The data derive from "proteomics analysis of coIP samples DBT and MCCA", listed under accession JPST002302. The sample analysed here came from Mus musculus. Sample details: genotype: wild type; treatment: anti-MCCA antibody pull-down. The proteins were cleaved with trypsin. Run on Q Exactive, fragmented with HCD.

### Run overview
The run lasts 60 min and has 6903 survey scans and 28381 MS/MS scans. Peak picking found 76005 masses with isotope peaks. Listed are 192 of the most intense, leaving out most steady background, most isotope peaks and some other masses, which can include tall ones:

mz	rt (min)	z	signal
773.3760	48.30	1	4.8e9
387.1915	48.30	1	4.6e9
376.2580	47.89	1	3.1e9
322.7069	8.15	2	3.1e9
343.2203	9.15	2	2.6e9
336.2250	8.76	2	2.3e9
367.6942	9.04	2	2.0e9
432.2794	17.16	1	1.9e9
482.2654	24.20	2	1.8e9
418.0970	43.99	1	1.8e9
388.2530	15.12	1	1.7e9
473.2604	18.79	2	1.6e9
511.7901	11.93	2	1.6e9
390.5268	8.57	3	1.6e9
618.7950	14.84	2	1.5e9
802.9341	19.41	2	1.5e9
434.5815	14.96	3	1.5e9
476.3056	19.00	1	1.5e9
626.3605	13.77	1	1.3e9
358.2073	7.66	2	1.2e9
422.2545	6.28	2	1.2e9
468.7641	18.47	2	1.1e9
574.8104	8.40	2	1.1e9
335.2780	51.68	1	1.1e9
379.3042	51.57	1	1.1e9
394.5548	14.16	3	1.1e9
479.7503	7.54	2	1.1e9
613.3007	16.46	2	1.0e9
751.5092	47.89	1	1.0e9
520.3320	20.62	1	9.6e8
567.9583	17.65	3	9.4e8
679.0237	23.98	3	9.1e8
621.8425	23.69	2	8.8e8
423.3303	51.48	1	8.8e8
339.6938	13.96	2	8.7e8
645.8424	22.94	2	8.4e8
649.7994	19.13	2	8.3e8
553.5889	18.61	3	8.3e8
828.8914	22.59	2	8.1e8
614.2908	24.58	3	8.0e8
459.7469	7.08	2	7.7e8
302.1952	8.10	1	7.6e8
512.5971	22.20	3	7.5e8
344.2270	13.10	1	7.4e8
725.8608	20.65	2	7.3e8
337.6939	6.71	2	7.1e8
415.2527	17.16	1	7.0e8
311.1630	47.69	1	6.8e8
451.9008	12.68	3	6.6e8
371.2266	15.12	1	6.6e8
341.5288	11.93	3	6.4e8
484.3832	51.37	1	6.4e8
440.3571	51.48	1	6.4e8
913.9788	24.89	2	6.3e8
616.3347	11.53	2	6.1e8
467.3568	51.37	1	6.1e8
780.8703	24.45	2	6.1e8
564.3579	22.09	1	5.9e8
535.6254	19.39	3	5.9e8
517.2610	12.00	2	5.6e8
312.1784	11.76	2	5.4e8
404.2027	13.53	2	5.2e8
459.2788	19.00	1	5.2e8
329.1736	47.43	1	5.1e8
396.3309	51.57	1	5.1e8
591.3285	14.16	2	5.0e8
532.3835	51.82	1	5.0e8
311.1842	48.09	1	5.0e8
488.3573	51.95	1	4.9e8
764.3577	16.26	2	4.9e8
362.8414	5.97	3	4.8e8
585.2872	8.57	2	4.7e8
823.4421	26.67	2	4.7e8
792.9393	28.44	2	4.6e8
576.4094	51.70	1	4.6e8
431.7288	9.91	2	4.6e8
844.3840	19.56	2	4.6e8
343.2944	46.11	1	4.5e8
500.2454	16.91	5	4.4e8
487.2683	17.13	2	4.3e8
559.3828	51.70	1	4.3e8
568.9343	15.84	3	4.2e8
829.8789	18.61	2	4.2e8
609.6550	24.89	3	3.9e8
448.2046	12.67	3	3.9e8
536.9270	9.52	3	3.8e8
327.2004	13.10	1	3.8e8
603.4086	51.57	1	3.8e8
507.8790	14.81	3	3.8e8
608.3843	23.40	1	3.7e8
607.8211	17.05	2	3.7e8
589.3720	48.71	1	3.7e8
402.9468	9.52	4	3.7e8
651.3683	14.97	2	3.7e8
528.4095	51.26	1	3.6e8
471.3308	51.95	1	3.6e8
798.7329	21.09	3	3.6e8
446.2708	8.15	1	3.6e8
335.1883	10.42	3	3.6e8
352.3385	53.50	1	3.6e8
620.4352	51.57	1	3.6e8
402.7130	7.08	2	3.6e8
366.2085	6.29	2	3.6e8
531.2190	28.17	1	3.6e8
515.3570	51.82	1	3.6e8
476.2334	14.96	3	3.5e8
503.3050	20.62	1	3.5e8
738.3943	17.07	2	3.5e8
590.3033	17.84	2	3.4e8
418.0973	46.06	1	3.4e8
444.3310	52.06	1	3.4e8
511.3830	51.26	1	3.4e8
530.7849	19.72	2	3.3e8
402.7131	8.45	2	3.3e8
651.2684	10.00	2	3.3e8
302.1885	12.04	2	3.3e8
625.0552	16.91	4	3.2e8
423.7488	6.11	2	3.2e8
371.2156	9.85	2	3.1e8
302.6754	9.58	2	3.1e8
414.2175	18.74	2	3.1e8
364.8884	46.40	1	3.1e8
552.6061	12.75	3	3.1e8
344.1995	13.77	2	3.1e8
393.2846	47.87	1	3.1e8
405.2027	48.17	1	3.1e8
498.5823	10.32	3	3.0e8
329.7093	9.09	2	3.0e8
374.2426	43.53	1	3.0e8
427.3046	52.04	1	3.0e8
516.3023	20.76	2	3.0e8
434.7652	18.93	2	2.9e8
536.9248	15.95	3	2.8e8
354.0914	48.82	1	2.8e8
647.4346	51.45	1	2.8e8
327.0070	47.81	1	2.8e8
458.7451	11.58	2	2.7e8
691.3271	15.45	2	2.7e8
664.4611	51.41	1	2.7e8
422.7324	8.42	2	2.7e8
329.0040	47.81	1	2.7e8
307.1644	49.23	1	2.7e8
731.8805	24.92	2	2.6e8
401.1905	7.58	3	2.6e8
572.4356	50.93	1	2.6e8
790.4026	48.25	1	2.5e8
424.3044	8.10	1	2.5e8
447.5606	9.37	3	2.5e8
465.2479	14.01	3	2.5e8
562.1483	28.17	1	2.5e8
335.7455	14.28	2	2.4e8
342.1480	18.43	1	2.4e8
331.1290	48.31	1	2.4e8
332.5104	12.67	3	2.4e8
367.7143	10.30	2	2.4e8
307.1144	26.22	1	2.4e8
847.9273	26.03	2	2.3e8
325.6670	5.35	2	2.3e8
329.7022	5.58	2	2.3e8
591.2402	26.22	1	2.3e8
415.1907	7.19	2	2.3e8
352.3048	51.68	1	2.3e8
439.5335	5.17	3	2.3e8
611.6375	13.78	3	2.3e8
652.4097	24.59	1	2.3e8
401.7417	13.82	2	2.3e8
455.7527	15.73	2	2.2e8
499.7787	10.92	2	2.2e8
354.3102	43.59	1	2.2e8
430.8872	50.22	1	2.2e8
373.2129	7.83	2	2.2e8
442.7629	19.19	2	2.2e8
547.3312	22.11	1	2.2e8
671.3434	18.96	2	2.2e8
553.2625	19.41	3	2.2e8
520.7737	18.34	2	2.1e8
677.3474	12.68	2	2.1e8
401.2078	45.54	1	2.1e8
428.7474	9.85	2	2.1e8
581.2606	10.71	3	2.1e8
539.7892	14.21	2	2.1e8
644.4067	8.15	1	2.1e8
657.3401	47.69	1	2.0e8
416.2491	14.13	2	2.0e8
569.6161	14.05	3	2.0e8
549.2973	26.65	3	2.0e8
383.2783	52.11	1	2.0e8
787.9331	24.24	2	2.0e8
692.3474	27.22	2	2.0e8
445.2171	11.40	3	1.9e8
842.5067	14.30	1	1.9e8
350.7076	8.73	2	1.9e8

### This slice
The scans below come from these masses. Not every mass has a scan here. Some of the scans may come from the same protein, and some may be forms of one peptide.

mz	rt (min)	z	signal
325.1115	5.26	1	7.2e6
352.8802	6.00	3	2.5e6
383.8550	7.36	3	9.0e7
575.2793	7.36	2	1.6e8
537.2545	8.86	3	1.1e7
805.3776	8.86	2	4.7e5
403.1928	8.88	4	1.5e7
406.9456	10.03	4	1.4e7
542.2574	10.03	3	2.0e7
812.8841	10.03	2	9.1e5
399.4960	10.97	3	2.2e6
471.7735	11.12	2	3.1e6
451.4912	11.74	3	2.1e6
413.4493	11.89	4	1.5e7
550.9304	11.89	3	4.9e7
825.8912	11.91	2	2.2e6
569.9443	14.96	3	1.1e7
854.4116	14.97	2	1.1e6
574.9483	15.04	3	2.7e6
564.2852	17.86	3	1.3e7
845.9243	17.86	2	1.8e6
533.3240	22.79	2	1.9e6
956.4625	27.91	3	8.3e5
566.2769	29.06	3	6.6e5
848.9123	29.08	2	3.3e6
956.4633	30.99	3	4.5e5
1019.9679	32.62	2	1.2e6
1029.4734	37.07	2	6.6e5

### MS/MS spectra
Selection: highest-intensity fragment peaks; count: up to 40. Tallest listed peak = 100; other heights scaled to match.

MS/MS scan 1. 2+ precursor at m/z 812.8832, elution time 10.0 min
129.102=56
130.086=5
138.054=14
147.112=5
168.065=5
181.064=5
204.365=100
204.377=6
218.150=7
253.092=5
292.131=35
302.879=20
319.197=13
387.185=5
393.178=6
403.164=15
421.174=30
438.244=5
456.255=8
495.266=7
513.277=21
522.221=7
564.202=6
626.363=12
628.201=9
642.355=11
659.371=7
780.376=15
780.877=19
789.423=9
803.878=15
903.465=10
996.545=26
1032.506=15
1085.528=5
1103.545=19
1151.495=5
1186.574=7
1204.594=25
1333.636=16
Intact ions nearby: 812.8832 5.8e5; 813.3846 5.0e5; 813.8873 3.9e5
Leading candidate: M(diox)KETAENYLGHTAK
Match confidence: fairly confident, 85%
Other possibilities: anything else - doubtful, 15%
Source protein: Stress-70 protein, mitochondrial (Hspa9, P38647)
Fragment annotation:
129.102=56 y1-H2O
130.086=5 y1-NH3
138.054=14 ?
147.112=5 y1
168.065=5 ?
181.064=5 ?
204.365=100 ?
204.377=6 ?
218.150=7 y2
253.092=5 ?
292.131=35 b2
302.879=20 ?
319.197=13 y3
387.185=5 ?
393.178=6 a3
403.164=15 b3-H2O
421.174=30 b3
438.244=5 y4-H2O
456.255=8 y4
495.266=7 y5-H2O
513.277=21 y5
522.221=7 b4
564.202=6 ?
626.363=12 y6
628.201=9 ?
642.355=11 ?
659.371=7 ?
780.376=15 ?
780.877=19 ?
789.423=9 y7
803.878=15 p-H2O^2+
903.465=10 y8
996.545=26 ?
1032.506=15 y9
1085.528=5 y10-H2O
1103.545=19 y10
1151.495=5 b10-H2O
1186.574=7 y11-H2O
1204.594=25 y11
1333.636=16 y12

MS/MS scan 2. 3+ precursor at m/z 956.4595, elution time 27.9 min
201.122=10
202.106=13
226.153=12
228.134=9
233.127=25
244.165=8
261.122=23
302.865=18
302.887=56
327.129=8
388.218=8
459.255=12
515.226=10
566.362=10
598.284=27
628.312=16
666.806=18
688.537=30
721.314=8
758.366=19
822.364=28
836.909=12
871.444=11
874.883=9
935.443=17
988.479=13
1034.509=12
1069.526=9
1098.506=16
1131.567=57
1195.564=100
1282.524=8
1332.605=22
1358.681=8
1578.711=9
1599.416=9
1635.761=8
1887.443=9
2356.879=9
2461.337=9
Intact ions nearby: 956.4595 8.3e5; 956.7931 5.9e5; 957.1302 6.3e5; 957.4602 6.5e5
Leading candidate: (+26)-AKC(cam)ELSSSVQTDINLPYLTM(ox)DASGPK
Match confidence: leaning, 80%
Other possibilities: anything else - doubtful, 20%
Source protein: Stress-70 protein, mitochondrial (Hspa9, P38647), if the peptide is right
Fragment annotation:
201.122=10 internal-LS
202.106=13 ?
226.153=12 b2
228.134=9 internal-VQ
233.127=25 internal-PY-CO
244.165=8 y2
261.122=23 internal-PY
302.865=18 ?
302.887=56 ?
327.129=8 ?
388.218=8 y4
459.255=12 y5
515.226=10 b4
566.362=10 ?
598.284=27 y11^2+
628.312=16 b5
666.806=18 b12^2+
688.537=30 ?
721.314=8 y7
758.366=19 y8-CH4SO
822.364=28 y8
836.909=12 b15^2+
871.444=11 y9-CH4SO
874.883=9 ?
935.443=17 y9
988.479=13 b9
1034.509=12 y10-CH4SO
1069.526=9 ?
1098.506=16 y10
1131.567=57 y11-CH4SO
1195.564=100 y11
1282.524=8 ?
1332.605=22 b12
1358.681=8 y13-CH4SO
1578.711=9 ?
1599.416=9 ?
1635.761=8 ?
1887.443=9 ?
2356.879=9 ?
2461.337=9 ?

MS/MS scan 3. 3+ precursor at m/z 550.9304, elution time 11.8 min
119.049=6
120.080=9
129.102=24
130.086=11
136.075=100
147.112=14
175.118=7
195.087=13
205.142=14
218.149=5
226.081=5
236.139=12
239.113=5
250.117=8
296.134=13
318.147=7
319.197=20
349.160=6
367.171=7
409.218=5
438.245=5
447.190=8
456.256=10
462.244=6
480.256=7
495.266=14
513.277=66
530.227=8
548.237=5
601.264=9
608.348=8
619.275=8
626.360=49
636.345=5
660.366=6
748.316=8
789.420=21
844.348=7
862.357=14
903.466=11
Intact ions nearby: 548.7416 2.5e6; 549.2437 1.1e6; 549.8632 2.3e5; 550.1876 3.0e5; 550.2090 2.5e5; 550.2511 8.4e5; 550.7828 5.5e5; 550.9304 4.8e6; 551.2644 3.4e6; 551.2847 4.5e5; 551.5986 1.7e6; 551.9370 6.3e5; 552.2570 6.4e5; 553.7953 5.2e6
Against scan 1, this peptide measures about 26.02 Da heavier. Shared peaks include that scan's y1, y2, y3, y4, y5, y6, y7 and y8. Moved by the same mass: scan 1's b2 to 318.147, b3 to 447.190, b4 to 548.237.
Leading candidate: (ac)-M(ox)KETAENYLGHTAK
Match confidence: confident, 98%
Source protein: Stress-70 protein, mitochondrial (Hspa9, P38647)
Fragment annotation:
119.049=6 ?
120.080=9 ?
129.102=24 y1-H2O
130.086=11 y1-NH3
136.075=100 imm(Y)
147.112=14 y1
175.118=7 ?
195.087=13 internal-GH
205.142=14 ?
218.149=5 y2
226.081=5 ?
236.139=12 ?
239.113=5 internal-HT
250.117=8 ?
296.134=13 internal-GHT
318.147=7 b2
319.197=20 y3
349.160=6 ?
367.171=7 internal-GHTA
409.218=5 internal-LGHT
438.245=5 y4-H2O
447.190=8 b3
456.256=10 y4
462.244=6 ?
480.256=7 ?
495.266=14 y5-H2O
513.277=66 y5
530.227=8 b4-H2O
548.237=5 b4
601.264=9 b5-H2O
608.348=8 y6-H2O
619.275=8 b5
626.360=49 y6
636.345=5 ?
660.366=6 ?
748.316=8 b6
789.420=21 y7
844.348=7 b7-H2O
862.357=14 b7
903.466=11 y8

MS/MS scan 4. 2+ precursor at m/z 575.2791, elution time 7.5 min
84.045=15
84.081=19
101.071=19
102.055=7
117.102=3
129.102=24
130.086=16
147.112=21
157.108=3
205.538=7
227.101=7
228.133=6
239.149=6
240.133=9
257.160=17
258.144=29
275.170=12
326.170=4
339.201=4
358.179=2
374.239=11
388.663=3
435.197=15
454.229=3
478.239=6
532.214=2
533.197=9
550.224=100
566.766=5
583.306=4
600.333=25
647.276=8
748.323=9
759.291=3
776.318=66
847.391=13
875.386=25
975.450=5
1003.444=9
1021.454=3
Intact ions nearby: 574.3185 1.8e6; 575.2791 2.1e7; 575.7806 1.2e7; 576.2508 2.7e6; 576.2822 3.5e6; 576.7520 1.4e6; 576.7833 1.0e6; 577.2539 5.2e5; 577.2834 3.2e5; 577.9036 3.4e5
Leading candidate: RYDDPEVQK
Match confidence: confident, 99%
Source protein: Stress-70 protein, mitochondrial (Hspa9, P38647)
Fragment annotation:
84.045=15 imm(E-H2O)
84.081=19 imm(K-NH3)
101.071=19 imm(Q)
102.055=7 imm(E)
117.102=3 ?
129.102=24 y1-H2O
130.086=16 y1-NH3
147.112=21 y1
157.108=3 ?
205.538=7 ?
227.101=7 internal-PE
228.133=6 internal-VQ
239.149=6 ?
240.133=9 ?
257.160=17 y2-H2O
258.144=29 y2-NH3
275.170=12 y2
326.170=4 internal-PEV
339.201=4 ?
358.179=2 y6^2+
374.239=11 y3
388.663=3 b6^2+
435.197=15 b3
454.229=3 internal-PEVQ
478.239=6 ?
532.214=2 b4-H2O
533.197=9 b4-NH3
550.224=100 b4
566.766=5 p-NH3^2+
583.306=4 y5-NH3
600.333=25 y5
647.276=8 b5
748.323=9 a6
759.291=3 b6-NH3
776.318=66 b6
847.391=13 a7
875.386=25 b7
975.450=5 a8
1003.444=9 b8
1021.454=3 ?

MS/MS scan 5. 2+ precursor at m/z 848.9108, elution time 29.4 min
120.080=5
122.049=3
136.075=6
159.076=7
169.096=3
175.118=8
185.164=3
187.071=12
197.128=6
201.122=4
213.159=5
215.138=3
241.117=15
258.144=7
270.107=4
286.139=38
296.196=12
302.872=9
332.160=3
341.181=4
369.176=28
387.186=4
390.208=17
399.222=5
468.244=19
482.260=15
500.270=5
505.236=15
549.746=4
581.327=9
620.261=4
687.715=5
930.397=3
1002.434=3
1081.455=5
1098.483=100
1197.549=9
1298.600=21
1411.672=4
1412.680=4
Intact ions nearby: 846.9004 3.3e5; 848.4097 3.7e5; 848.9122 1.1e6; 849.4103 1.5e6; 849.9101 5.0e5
Leading candidate: N(deam)AVITVPAYFN(deam)DSQR
Match confidence: confident, 98%
Source protein: Stress-70 protein, mitochondrial (Hspa9, P38647) (or a close relative)
Fragment annotation:
120.080=5 imm(F)
122.049=3 ?
136.075=6 imm(Y)
159.076=7 a2
169.096=3 internal-PA
175.118=8 y1
185.164=3 internal-VI-CO
187.071=12 b2
197.128=6 internal-VP
201.122=4 internal-TV
213.159=5 internal-VI
215.138=3 internal-IT
241.117=15 ?
258.144=7 a3
270.107=4 ?
286.139=38 b3
296.196=12 ?
302.872=9 ?
332.160=3 internal-PAY
341.181=4 ?
369.176=28 ?
387.186=4 ?
390.208=17 y3
399.222=5 b4
468.244=19 ?
482.260=15 b5-H2O
500.270=5 b5
505.236=15 y4
549.746=4 y9^2+
581.327=9 b6-H2O
620.261=4 y5
687.715=5 ?
930.397=3 y7
1002.434=3 ?
1081.455=5 y9-NH3
1098.483=100 y9
1197.549=9 y10
1298.600=21 y11
1411.672=4 y12
1412.680=4 y12 isotope

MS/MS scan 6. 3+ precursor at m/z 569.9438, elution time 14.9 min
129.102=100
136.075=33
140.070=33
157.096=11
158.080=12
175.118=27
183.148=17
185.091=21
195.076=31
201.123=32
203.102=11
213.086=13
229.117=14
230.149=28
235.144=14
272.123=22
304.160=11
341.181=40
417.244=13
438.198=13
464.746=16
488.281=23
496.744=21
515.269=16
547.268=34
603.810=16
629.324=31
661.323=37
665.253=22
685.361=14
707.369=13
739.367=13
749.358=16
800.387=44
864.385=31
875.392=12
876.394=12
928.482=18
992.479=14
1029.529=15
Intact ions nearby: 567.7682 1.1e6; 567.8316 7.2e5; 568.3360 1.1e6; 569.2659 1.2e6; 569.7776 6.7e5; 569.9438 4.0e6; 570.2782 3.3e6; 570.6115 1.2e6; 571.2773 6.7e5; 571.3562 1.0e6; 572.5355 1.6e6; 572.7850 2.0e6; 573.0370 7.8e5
Leading candidate: ETGVDLTKDNM(ox)ALQ(deam)R
Match confidence: confident, 99%
Source protein: Stress-70 protein, mitochondrial (Hspa9, P38647)
Fragment annotation:
129.102=100 ?
136.075=33 ?
140.070=33 ?
157.096=11 ?
158.080=12 ?
175.118=27 y1
183.148=17 ?
185.091=21 ?
195.076=31 ?
201.123=32 ?
203.102=11 a2
213.086=13 b2-H2O
229.117=14 ?
230.149=28 ?
235.144=14 ?
272.123=22 internal-GVD
304.160=11 y2
341.181=40 ?
417.244=13 y3
438.198=13 ?
464.746=16 y8-CH4SO^2+
488.281=23 y4
496.744=21 y8^2+
515.269=16 y9-CH4SO^2+
547.268=34 y9^2+
603.810=16 y10^2+
629.324=31 y11-CH4SO^2+
661.323=37 y11^2+
665.253=22 ?
685.361=14 y6-CH4SO
707.369=13 y13-CH4SO^2+
739.367=13 y13^2+
749.358=16 y6
800.387=44 y7-CH4SO
864.385=31 y7
875.392=12 ?
876.394=12 ?
928.482=18 y8-CH4SO
992.479=14 y8
1029.529=15 y9-CH4SO

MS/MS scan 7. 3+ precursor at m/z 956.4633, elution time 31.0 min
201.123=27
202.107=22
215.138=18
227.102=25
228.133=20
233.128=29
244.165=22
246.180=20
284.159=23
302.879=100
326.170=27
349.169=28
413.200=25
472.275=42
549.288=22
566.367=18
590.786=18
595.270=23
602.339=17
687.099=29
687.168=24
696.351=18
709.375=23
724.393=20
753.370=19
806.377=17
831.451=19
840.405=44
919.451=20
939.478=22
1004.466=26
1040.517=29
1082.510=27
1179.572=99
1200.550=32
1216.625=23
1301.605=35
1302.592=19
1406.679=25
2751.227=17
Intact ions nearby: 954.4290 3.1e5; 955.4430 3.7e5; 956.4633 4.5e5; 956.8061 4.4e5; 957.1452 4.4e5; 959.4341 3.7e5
Leading candidate: (ac)-AKC(cam)ELSSSVQTDINLPYLTMDASGPK
Match confidence: tentative, 55%
Other possibilities: AK(ac)C(cam)ELSSSVQTDINLPYLTMDASGPK - doubtful, 30%
Positional isomers that this scan does not fully resolve.
Source protein: Stress-70 protein, mitochondrial (Hspa9, P38647)
Fragment annotation (first sequence):
201.123=27 ?
202.107=22 ?
215.138=18 ?
227.102=25 ?
228.133=20 ?
233.128=29 ?
244.165=22 y2
246.180=20 ?
284.159=23 y3-NH3
302.879=100 ?
326.170=27 ?
349.169=28 ?
413.200=25 ?
472.275=42 ?
549.288=22 ?
566.367=18 ?
590.786=18 ?
595.270=23 ?
602.339=17 ?
687.099=29 ?
687.168=24 ?
696.351=18 ?
709.375=23 ?
724.393=20 ?
753.370=19 ?
806.377=17 y8
831.451=19 ?
840.405=44 ?
919.451=20 y9
939.478=22 ?
1004.466=26 b9
1040.517=29 ?
1082.510=27 y10
1179.572=99 y11
1200.550=32 ?
1216.625=23 ?
1301.605=35 ?
1302.592=19 ?
1406.679=25 y13
2751.227=17 ?

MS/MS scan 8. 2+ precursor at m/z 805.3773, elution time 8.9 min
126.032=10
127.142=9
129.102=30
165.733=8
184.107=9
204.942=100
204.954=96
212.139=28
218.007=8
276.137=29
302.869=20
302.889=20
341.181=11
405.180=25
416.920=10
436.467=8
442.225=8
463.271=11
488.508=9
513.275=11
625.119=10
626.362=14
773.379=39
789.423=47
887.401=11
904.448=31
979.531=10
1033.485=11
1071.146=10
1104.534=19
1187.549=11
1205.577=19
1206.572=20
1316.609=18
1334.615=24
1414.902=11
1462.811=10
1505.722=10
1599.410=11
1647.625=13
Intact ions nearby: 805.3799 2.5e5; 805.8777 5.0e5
Against scan 3, this peptide measures about 41.03 Da lighter. Recurring here: that scan's y5, y6 and y7.
Leading candidate: M(ox)KETAEN(deam)YLGHTAK
Match confidence: confident, 99%
Source protein: Stress-70 protein, mitochondrial (Hspa9, P38647)
Fragment annotation:
126.032=10 ?
127.142=9 ?
129.102=30 y1-H2O
165.733=8 ?
184.107=9 ?
204.942=100 ?
204.954=96 ?
212.139=28 b2-CH4SO
218.007=8 ?
276.137=29 b2
302.869=20 ?
302.889=20 ?
341.181=11 b3-CH4SO
405.180=25 b3
416.920=10 ?
436.467=8 ?
442.225=8 b4-CH4SO
463.271=11 ?
488.508=9 ?
513.275=11 y5
625.119=10 ?
626.362=14 y6
773.379=39 p-CH4SO^2+
789.423=47 y7
887.401=11 ?
904.448=31 y8
979.531=10 ?
1033.485=11 y9
1071.146=10 ?
1104.534=19 y10
1187.549=11 ?
1205.577=19 y11
1206.572=20 y11 isotope
1316.609=18 y12-H2O
1334.615=24 y12
1414.902=11 ?
1462.811=10 ?
1505.722=10 ?
1599.410=11 ?
1647.625=13 ?

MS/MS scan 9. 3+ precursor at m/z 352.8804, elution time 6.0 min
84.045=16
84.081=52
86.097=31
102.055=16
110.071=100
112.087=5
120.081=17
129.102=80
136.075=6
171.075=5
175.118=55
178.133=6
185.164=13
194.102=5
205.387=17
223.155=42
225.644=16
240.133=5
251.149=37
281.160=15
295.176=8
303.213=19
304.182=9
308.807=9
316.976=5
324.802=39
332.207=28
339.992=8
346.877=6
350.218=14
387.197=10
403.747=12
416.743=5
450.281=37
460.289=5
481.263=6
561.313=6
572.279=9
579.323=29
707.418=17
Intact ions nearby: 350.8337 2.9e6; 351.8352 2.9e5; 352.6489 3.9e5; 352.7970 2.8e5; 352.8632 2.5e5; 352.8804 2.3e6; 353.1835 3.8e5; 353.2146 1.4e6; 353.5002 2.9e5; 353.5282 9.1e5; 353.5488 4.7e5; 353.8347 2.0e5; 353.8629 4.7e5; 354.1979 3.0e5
Leading candidate: HIVKEFKR
Match confidence: confident, 99%
Source protein: Stress-70 protein, mitochondrial (Hspa9, P38647)
Fragment annotation:
84.045=16 imm(E-H2O)
84.081=52 imm(K-NH3)
86.097=31 imm(L/I)
102.055=16 imm(E)
110.071=100 imm(H)
112.087=5 imm(R-NH3)
120.081=17 imm(F)
129.102=80 ?
136.075=6 ?
171.075=5 ?
175.118=55 y1
178.133=6 ?
185.164=13 ?
194.102=5 ?
205.387=17 ?
223.155=42 a2
225.644=16 y3^2+
240.133=5 ?
251.149=37 b2
281.160=15 y4-H2O^2+
295.176=8 b5-H2O^2+
303.213=19 y2
304.182=9 b5^2+
308.807=9 ?
316.976=5 ?
324.802=39 ?
332.207=28 b3-H2O
339.992=8 ?
346.877=6 p-H2O^3+
350.218=14 b3
387.197=10 ?
403.747=12 y6^2+
416.743=5 ?
450.281=37 y3
460.289=5 y7^2+
481.263=6 ?
561.313=6 y4-H2O
572.279=9 ?
579.323=29 y4
707.418=17 y5

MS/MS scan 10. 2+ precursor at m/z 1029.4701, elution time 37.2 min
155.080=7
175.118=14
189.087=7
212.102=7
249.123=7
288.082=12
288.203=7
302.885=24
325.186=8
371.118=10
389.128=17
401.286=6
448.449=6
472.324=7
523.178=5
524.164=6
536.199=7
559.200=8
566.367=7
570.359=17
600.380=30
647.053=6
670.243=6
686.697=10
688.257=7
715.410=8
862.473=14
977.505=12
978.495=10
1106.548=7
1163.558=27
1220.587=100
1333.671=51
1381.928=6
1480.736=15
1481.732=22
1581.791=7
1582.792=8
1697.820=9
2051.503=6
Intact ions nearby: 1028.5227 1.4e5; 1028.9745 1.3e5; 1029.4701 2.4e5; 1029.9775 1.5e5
Leading candidate: STN(deam)GDTFLGGEDFDQALLR at M+1
Match confidence: fairly confident, 90%
Source protein: Stress-70 protein, mitochondrial (Hspa9, P38647)
Fragment annotation:
155.080=7 ?
175.118=14 y1
189.087=7 b2
212.102=7 ?
249.123=7 internal-TF
288.082=12 internal-N(deam)GD
288.203=7 y2
302.885=24 ?
325.186=8 ?
371.118=10 ?
389.128=17 internal-TN(deam)GD
401.286=6 y3
448.449=6 ?
472.324=7 y4
523.178=5 ?
524.164=6 ?
536.199=7 ?
559.200=8 b6-H2O
566.367=7 ?
570.359=17 ?
600.380=30 y5
647.053=6 ?
670.243=6 ?
686.697=10 ?
688.257=7 ?
715.410=8 y6
862.473=14 y7
977.505=12 y8
978.495=10 ?
1106.548=7 y9
1163.558=27 y10
1220.587=100 y11
1333.671=51 y12
1381.928=6 ?
1480.736=15 y13
1481.732=22 y13 isotope
1581.791=7 y14
1582.792=8 y14 isotope
1697.820=9 ?
2051.503=6 ?

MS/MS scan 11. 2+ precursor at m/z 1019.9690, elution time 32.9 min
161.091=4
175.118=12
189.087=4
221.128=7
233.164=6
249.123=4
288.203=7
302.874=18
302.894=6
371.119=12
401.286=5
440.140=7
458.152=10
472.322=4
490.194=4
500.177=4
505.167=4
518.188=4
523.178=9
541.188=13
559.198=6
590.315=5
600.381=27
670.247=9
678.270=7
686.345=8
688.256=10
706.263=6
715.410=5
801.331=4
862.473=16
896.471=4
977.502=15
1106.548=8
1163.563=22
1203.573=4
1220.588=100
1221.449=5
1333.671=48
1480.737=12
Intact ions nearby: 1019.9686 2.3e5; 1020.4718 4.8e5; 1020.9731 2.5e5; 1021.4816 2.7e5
Leading candidate: STN(-nh3)GDTFLGGEDFDQALLR
Match confidence: leaning, 70%
Other possibilities: anything else - doubtful, 30%
Source protein: Stress-70 protein, mitochondrial (Hspa9, P38647), if the peptide is right
Fragment annotation:
161.091=4 a2
175.118=12 y1
189.087=4 b2
221.128=7 internal-TF-CO
233.164=6 ?
249.123=4 internal-TF
288.203=7 y2
302.874=18 ?
302.894=6 ?
371.119=12 internal-TN(-nh3)GD
401.286=5 y3
440.140=7 b5-H2O
458.152=10 b5
472.322=4 y4
490.194=4 ?
500.177=4 ?
505.167=4 ?
518.188=4 ?
523.178=9 ?
541.188=13 b6-H2O
559.198=6 b6
590.315=5 ?
600.381=27 y5
670.247=9 ?
678.270=7 a7
686.345=8 ?
688.256=10 b7-H2O
706.263=6 b7
715.410=5 y6
801.331=4 b8-H2O
862.473=16 y7
896.471=4 ?
977.502=15 y8
1106.548=8 y9
1163.563=22 y10
1203.573=4 y11-NH3
1220.588=100 y11
1221.449=5 ?
1333.671=48 y12
1480.737=12 y13

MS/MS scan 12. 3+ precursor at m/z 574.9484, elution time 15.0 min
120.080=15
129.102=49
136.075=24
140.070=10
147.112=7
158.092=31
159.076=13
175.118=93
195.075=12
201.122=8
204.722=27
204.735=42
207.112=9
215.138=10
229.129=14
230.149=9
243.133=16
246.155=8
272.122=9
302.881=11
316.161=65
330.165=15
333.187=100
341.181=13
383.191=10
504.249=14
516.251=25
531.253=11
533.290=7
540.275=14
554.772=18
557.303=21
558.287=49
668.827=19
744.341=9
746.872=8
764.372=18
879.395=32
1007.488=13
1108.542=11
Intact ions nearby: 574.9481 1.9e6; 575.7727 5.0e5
Compared with scan 6, this peptide measures about 15.01 Da heavier. The peaks in common include that scan's y1. Moved by the same mass, divided by the ion's charge: that scan's y6 to 764.372, y7 to 879.395, y8 to 1007.488, y8^2+ to 504.249, y9^2+ to 554.772.
Leading candidate: ETGVDLTKDNM(diox)ALQR
Match confidence: fairly confident, 85%
Other possibilities: anything else - doubtful, 15%
Source protein: Stress-70 protein, mitochondrial (Hspa9, P38647)
Fragment annotation:
120.080=15 ?
129.102=49 ?
136.075=24 ?
140.070=10 ?
147.112=7 ?
158.092=31 y1-NH3
159.076=13 ?
175.118=93 y1
195.075=12 ?
201.122=8 ?
204.722=27 ?
204.735=42 ?
207.112=9 ?
215.138=10 ?
229.129=14 ?
230.149=9 ?
243.133=16 ?
246.155=8 ?
272.122=9 internal-GVD
302.881=11 ?
316.161=65 ?
330.165=15 internal-DLT
333.187=100 ?
341.181=13 ?
383.191=10 ?
504.249=14 y8^2+
516.251=25 ?
531.253=11 ?
533.290=7 ?
540.275=14 ?
554.772=18 y9^2+
557.303=21 ?
558.287=49 ?
668.827=19 y11^2+
744.341=9 ?
746.872=8 y13^2+
764.372=18 y6
879.395=32 y7
1007.488=13 y8
1108.542=11 y9

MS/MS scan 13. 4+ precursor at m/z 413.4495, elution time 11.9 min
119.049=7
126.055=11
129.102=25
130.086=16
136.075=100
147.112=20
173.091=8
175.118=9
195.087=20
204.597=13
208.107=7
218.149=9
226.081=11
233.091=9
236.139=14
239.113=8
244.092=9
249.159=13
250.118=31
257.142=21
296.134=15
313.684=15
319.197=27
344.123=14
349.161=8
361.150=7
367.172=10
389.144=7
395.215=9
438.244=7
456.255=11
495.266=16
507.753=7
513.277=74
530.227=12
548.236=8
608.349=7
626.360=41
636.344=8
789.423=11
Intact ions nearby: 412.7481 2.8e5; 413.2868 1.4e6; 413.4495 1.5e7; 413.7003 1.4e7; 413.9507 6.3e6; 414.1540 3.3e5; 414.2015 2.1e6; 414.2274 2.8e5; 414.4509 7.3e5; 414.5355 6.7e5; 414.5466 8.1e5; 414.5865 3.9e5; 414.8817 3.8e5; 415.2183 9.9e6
Same neutral mass as scan 3, in a different charge state and at about the same time. Recurring here: scan 3's b4, y1, y2, y3, y4, y5, y6 and y7.
Leading candidate: (ac)-M(ox)KETAENYLGHTAK
Match confidence: fairly confident, 90%
Other possibilities: M(ox)K(ac)ETAENYLGHTAK - doubtful, 10%
Positional isomers that this scan does not fully resolve.
Source protein: Stress-70 protein, mitochondrial (Hspa9, P38647)
Fragment annotation (first sequence):
119.049=7 ?
126.055=11 ?
129.102=25 y1-H2O
130.086=16 y1-NH3
136.075=100 imm(Y)
147.112=20 y1
173.091=8 internal-TA
175.118=9 ?
195.087=20 internal-GH
204.597=13 ?
208.107=7 ?
218.149=9 y2
226.081=11 internal-EN-H2O
233.091=9 ?
236.139=14 ?
239.113=8 internal-HT
244.092=9 internal-EN
249.159=13 ?
250.118=31 ?
257.142=21 y5^2+
296.134=15 internal-GHT
313.684=15 y6^2+
319.197=27 y3
344.123=14 ?
349.161=8 ?
361.150=7 ?
367.172=10 internal-GHTA
389.144=7 ?
395.215=9 y7^2+
438.244=7 y4-H2O
456.255=11 y4
495.266=16 y5-H2O
507.753=7 y9-H2O^2+
513.277=74 y5
530.227=12 b4-H2O
548.236=8 b4
608.349=7 y6-H2O
626.360=41 y6
636.344=8 ?
789.423=11 y7

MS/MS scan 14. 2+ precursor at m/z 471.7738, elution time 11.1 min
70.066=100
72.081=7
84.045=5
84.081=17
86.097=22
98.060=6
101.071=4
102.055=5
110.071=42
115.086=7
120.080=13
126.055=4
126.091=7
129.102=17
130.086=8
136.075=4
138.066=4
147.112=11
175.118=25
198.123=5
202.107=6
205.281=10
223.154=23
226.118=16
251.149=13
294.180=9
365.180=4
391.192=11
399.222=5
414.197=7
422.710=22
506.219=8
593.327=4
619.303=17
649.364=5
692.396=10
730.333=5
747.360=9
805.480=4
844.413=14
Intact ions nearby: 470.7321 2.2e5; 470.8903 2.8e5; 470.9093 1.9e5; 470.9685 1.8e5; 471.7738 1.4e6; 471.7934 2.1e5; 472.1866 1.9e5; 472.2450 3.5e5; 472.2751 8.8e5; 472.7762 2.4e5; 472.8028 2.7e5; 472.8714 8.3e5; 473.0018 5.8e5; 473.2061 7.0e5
Leading candidate: HIVK(ac)EFK
Match confidence: confident, 99%
Source protein: Stress-70 protein, mitochondrial (Hspa9, P38647)
Fragment annotation:
70.066=100 ?
72.081=7 imm(V)
84.045=5 imm(E-H2O)
84.081=17 imm(K-NH3)
86.097=22 imm(L/I)
98.060=6 ?
101.071=4 ?
102.055=5 imm(E)
110.071=42 imm(H)
115.086=7 ?
120.080=13 imm(F)
126.055=4 ?
126.091=7 imm(K(ac)-NH3)
129.102=17 y1-H2O
130.086=8 y1-NH3
136.075=4 ?
138.066=4 ?
147.112=11 y1
175.118=25 ?
198.123=5 ?
202.107=6 ?
205.281=10 ?
223.154=23 a2
226.118=16 ?
251.149=13 b2
294.180=9 y2
365.180=4 ?
391.192=11 ?
399.222=5 internal-VK(ac)E
414.197=7 ?
422.710=22 ?
506.219=8 ?
593.327=4 y4
619.303=17 ?
649.364=5 b5
692.396=10 y5
730.333=5 ?
747.360=9 ?
805.480=4 y6
844.413=14 ?

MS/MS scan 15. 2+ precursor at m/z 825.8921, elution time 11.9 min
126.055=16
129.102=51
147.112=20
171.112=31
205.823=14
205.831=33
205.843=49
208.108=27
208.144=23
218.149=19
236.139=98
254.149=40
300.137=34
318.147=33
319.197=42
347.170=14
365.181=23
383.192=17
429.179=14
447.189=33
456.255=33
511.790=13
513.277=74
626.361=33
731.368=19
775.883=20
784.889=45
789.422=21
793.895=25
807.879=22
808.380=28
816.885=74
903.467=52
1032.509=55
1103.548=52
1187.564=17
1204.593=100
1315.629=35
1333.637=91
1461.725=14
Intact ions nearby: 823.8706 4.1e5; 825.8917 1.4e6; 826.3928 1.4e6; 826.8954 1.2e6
Same neutral mass as scan 3, at another charge and at about the same time. Recurring here: that scan's y1, y2, y3, y4, y5, y6, y7 and y8.
Leading candidate: (ac)-M(ox)KETAENYLGHTAK
Match confidence: fairly confident, 90%
Other possibilities: M(ox)K(ac)ETAENYLGHTAK - doubtful, 5%
Positional isomers that this scan does not fully resolve.
Source protein: Stress-70 protein, mitochondrial (Hspa9, P38647)
Fragment annotation (first sequence):
126.055=16 ?
129.102=51 y1-H2O
147.112=20 y1
171.112=31 internal-LG
205.823=14 ?
205.831=33 ?
205.843=49 ?
208.108=27 ?
208.144=23 ?
218.149=19 y2
236.139=98 ?
254.149=40 b2-CH4SO
300.137=34 b2-H2O
318.147=33 b2
319.197=42 y3
347.170=14 ?
365.181=23 ?
383.192=17 b3-CH4SO
429.179=14 b3-H2O
447.189=33 b3
456.255=33 y4
511.790=13 ?
513.277=74 y5
626.361=33 y6
731.368=19 y13^2+
775.883=20 ?
784.889=45 ?
789.422=21 y7
793.895=25 p-CH4SO^2+
807.879=22 ?
808.380=28 ?
816.885=74 p-H2O^2+
903.467=52 y8
1032.509=55 y9
1103.548=52 y10
1187.564=17 y11-NH3
1204.593=100 y11
1315.629=35 y12-H2O
1333.637=91 y12
1461.725=14 y13

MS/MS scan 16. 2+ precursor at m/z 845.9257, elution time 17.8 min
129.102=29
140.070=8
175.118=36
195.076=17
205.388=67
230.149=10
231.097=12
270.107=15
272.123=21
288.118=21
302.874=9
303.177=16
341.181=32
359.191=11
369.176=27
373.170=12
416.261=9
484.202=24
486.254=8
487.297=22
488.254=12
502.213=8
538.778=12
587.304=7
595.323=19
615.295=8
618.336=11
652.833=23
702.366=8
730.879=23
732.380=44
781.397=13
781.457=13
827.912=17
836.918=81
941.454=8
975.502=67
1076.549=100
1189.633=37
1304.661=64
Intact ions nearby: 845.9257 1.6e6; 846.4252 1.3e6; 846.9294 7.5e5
Against scan 12, this peptide measures about 31.99 Da lighter. Shared peaks include that scan's y1. Moved by the same mass, divided by the ion's charge: scan 12's y6 to 732.380, y8 to 975.502, y8^2+ to 488.254, y9 to 1076.549, y9^2+ to 538.778.
Leading candidate: ETGVDLTKDNMALQR
Match confidence: confident, 99%
Source protein: Stress-70 protein, mitochondrial (Hspa9, P38647)
Fragment annotation:
129.102=29 ?
140.070=8 ?
175.118=36 y1
195.076=17 ?
205.388=67 ?
230.149=10 internal-TK
231.097=12 b2
270.107=15 b3-H2O
272.123=21 internal-GVD
288.118=21 b3
302.874=9 ?
303.177=16 y2
341.181=32 ?
359.191=11 ?
369.176=27 b4-H2O
373.170=12 internal-TGVD
416.261=9 y3
484.202=24 b5-H2O
486.254=8 ?
487.297=22 y4
488.254=12 y8^2+
502.213=8 b5
538.778=12 y9^2+
587.304=7 a6
595.323=19 y10^2+
615.295=8 b6
618.336=11 y5
652.833=23 y11^2+
702.366=8 y12^2+
730.879=23 y13^2+
732.380=44 y6
781.397=13 y14^2+
781.457=13 ?
827.912=17 ?
836.918=81 p-H2O^2+
941.454=8 b9-H2O
975.502=67 y8
1076.549=100 y9
1189.633=37 y10
1304.661=64 y11

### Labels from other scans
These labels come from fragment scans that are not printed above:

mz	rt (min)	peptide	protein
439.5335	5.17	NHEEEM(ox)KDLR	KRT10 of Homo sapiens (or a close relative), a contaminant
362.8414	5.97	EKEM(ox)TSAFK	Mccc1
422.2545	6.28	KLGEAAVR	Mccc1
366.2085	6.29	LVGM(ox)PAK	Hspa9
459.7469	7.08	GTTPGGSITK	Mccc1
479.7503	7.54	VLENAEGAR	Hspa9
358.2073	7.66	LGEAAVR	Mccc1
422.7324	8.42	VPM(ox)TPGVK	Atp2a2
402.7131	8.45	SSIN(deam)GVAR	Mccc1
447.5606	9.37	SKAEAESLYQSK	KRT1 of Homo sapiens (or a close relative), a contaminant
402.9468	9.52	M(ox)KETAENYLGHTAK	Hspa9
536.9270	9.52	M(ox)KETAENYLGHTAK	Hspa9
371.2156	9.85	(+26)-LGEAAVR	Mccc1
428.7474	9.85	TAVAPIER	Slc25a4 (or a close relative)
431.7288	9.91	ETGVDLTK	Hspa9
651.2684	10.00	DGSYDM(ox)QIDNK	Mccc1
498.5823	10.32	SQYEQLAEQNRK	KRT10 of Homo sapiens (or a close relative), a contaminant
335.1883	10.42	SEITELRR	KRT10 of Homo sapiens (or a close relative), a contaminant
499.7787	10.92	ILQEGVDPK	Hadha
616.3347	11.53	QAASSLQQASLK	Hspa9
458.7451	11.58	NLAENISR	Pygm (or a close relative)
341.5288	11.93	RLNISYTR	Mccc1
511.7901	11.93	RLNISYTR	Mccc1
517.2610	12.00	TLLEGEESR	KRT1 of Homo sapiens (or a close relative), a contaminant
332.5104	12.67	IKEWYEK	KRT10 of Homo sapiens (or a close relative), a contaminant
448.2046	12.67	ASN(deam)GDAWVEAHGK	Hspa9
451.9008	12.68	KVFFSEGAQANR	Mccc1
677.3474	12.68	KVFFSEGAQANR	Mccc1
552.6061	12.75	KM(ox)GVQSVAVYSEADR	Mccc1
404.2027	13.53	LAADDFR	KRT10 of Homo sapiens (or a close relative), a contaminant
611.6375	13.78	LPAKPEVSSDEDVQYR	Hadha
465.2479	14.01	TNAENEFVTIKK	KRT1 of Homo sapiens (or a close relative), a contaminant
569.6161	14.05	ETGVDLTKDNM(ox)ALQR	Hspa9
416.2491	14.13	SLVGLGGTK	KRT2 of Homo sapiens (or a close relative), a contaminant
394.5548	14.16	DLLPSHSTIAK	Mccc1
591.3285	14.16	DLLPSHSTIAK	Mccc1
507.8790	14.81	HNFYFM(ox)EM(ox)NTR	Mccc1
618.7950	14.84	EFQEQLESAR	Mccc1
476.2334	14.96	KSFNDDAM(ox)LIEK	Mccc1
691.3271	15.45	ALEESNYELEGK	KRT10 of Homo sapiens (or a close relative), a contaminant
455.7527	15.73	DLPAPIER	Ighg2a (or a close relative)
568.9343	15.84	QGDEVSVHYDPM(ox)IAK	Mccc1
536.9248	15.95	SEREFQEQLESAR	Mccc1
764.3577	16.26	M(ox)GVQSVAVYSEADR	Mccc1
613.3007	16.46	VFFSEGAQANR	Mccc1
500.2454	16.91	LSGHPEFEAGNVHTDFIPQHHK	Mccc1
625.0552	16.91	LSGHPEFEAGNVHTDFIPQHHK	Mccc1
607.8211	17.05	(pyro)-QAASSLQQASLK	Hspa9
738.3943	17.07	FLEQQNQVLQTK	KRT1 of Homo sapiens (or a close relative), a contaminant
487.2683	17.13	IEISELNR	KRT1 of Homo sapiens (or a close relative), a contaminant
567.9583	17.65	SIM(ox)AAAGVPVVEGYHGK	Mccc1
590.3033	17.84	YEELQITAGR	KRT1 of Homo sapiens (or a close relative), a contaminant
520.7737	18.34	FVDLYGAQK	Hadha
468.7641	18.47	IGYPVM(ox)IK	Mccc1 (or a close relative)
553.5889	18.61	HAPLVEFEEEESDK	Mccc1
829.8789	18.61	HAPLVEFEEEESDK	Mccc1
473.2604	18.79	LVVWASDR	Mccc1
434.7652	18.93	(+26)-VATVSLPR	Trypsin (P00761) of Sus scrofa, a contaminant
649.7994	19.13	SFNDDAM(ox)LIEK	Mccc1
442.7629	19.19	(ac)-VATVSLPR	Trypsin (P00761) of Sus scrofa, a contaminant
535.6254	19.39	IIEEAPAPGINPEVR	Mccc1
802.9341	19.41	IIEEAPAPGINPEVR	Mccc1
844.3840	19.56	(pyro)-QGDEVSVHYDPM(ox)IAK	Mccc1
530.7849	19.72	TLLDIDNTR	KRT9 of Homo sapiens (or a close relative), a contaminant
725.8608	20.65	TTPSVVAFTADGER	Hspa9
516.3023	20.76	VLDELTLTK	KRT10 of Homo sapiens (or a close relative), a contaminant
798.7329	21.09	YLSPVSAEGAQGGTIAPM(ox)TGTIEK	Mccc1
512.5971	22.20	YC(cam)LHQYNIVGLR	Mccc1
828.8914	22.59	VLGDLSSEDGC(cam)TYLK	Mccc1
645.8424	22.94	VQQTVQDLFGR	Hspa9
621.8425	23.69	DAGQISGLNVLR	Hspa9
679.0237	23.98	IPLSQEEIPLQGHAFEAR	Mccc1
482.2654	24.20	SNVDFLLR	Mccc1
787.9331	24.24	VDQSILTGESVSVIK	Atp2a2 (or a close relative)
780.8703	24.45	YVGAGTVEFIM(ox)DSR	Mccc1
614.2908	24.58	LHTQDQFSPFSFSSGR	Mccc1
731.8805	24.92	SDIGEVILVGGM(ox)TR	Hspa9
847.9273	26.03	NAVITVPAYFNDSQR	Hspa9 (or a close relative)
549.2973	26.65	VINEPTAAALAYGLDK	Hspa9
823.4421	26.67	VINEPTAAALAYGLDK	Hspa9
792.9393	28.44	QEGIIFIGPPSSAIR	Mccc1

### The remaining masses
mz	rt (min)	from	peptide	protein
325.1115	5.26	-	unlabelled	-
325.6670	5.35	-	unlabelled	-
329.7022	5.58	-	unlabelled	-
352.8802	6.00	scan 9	HIVKEFKR	Hspa9
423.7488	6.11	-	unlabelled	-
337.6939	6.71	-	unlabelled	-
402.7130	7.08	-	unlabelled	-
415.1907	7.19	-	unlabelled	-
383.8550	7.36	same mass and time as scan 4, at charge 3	RYDDPEVQK	Hspa9
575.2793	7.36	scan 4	RYDDPEVQK	Hspa9
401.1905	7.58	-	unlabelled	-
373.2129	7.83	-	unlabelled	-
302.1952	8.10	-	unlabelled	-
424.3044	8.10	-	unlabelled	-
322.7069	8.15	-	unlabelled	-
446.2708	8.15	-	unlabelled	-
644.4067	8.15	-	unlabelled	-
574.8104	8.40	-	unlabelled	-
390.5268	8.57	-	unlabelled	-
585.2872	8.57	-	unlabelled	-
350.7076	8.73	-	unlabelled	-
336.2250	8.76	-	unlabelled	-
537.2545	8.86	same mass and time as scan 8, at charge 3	M(ox)KETAEN(deam)YLGHTAK	Hspa9
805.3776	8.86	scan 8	M(ox)KETAEN(deam)YLGHTAK	Hspa9
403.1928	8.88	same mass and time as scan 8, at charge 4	M(ox)KETAEN(deam)YLGHTAK	Hspa9
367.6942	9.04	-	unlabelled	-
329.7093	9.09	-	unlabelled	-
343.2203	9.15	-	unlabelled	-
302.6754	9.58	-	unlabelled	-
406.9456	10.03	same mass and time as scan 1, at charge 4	M(diox)KETAENYLGHTAK	Hspa9
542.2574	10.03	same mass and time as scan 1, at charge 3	M(diox)KETAENYLGHTAK	Hspa9
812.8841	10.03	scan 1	M(diox)KETAENYLGHTAK	Hspa9
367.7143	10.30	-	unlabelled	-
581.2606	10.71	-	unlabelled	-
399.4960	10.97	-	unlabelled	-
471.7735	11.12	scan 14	HIVK(ac)EFK	Hspa9
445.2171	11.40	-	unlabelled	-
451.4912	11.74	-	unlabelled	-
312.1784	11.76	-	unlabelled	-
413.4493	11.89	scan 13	(ac)-M(ox)KETAENYLGHTAK (site uncertain)	Hspa9
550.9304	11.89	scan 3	(ac)-M(ox)KETAENYLGHTAK	Hspa9
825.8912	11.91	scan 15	(ac)-M(ox)KETAENYLGHTAK (site uncertain)	Hspa9
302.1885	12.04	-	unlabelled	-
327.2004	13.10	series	likely an ethoxylated polymer, one of a series with steps of C2H4O	-
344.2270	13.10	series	likely an ethoxylated polymer, one of a series with steps of C2H4O	-
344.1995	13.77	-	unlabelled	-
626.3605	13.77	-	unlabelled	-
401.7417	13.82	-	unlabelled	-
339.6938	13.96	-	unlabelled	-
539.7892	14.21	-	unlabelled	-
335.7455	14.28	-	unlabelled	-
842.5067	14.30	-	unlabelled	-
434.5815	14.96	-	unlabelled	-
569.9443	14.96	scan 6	ETGVDLTKDNM(ox)ALQ(deam)R	Hspa9
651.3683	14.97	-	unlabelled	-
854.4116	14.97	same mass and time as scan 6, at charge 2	ETGVDLTKDNM(ox)ALQ(deam)R	Hspa9
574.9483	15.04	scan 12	ETGVDLTKDNM(diox)ALQR	Hspa9
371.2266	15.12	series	likely an ethoxylated polymer, one of a series with steps of C2H4O	-
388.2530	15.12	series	likely an ethoxylated polymer, one of a series with steps of C2H4O	-
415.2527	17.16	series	likely an ethoxylated polymer, one of a series with steps of C2H4O	-
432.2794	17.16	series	likely an ethoxylated polymer, one of a series with steps of C2H4O	-
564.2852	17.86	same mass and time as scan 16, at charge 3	ETGVDLTKDNMALQR	Hspa9
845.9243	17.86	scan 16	ETGVDLTKDNMALQR	Hspa9
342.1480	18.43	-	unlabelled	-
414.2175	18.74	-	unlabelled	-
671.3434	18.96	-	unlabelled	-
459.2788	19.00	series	likely an ethoxylated polymer, one of a series with steps of C2H4O	-
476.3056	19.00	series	likely an ethoxylated polymer, one of a series with steps of C2H4O	-
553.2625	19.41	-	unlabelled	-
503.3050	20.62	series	likely an ethoxylated polymer, one of a series with steps of C2H4O	-
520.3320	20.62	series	likely an ethoxylated polymer, one of a series with steps of C2H4O	-
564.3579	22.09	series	likely an ethoxylated polymer, one of a series with steps of C2H4O	-
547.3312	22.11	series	likely an ethoxylated polymer, one of a series with steps of C2H4O	-
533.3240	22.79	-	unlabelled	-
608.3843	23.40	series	likely an ethoxylated polymer, one of a series with steps of C2H4O	-
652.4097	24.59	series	likely an ethoxylated polymer, one of a series with steps of C2H4O	-
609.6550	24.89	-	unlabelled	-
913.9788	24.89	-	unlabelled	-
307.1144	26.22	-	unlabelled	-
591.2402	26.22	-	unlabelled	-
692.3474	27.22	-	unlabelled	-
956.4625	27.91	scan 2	(+26)-AKC(cam)ELSSSVQTDINLPYLTM(ox)DASGPK (uncertain)	Hspa9, if the peptide is right
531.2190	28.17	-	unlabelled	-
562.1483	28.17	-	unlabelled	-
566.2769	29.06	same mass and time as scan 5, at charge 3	N(deam)AVITVPAYFN(deam)DSQR	Hspa9 (or a close relative)
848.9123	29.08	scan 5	N(deam)AVITVPAYFN(deam)DSQR	Hspa9 (or a close relative)
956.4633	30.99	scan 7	(ac)-AKC(cam)ELSSSVQTDINLPYLTMDASGPK (site uncertain)	Hspa9
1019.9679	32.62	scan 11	STN(-nh3)GDTFLGGEDFDQALLR (uncertain)	Hspa9, if the peptide is right
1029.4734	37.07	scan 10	STN(deam)GDTFLGGEDFDQALLR at M+1	Hspa9
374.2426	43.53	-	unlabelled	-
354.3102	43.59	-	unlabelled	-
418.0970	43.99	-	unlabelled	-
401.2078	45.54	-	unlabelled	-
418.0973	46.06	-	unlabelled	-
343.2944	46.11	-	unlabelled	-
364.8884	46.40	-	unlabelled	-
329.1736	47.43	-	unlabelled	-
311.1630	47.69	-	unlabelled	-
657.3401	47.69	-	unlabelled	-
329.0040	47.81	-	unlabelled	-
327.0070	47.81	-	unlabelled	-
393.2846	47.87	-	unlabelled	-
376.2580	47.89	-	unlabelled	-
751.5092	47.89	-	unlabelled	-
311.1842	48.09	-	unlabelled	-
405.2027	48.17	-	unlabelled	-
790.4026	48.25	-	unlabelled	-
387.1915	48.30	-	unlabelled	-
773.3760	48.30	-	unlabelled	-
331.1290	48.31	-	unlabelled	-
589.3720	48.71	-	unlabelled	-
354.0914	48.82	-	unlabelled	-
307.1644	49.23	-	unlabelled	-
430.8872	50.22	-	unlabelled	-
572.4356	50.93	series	likely an ethoxylated polymer, one of a series with steps of C2H4O	-
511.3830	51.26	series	likely an ethoxylated polymer, one of a series with steps of C2H4O	-
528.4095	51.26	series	likely an ethoxylated polymer, one of a series with steps of C2H4O	-
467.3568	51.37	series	likely an ethoxylated polymer, one of a series with steps of C2H4O	-
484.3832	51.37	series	likely an ethoxylated polymer, one of a series with steps of C2H4O	-
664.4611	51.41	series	likely an ethoxylated polymer, one of a series with steps of C2H4O	-
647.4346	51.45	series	likely an ethoxylated polymer, one of a series with steps of C2H4O	-
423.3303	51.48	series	likely an ethoxylated polymer, one of a series with steps of C2H4O	-
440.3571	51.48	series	likely an ethoxylated polymer, one of a series with steps of C2H4O	-
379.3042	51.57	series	likely an ethoxylated polymer, one of a series with steps of C2H4O	-
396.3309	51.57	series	likely an ethoxylated polymer, one of a series with steps of C2H4O	-
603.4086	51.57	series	likely an ethoxylated polymer, one of a series with steps of C2H4O	-
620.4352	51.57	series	likely an ethoxylated polymer, one of a series with steps of C2H4O	-
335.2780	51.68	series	likely an ethoxylated polymer, one of a series with steps of C2H4O	-
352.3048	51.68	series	likely an ethoxylated polymer, one of a series with steps of C2H4O	-
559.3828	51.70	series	likely an ethoxylated polymer, one of a series with steps of C2H4O	-
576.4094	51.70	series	likely an ethoxylated polymer, one of a series with steps of C2H4O	-
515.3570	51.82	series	likely an ethoxylated polymer, one of a series with steps of C2H4O	-
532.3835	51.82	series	likely an ethoxylated polymer, one of a series with steps of C2H4O	-
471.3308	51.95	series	likely an ethoxylated polymer, one of a series with steps of C2H4O	-
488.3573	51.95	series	likely an ethoxylated polymer, one of a series with steps of C2H4O	-
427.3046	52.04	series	likely an ethoxylated polymer, one of a series with steps of C2H4O	-
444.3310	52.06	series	likely an ethoxylated polymer, one of a series with steps of C2H4O	-
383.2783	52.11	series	likely an ethoxylated polymer, one of a series with steps of C2H4O	-
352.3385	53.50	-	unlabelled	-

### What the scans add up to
- Scans 1, 3, 4, 5, 6, 7, 8, 9, 10, 12, 13, 14, 15 and 16: 8 peptides of Stress-70 protein, mitochondrial (Hspa9, P38647). These scans cover residues 127-135, 174-202, 266-307 and 315-340 of its 679 residues. 1 of the peptides could also come from a close relative. Scans 2 and 11 may belong here too.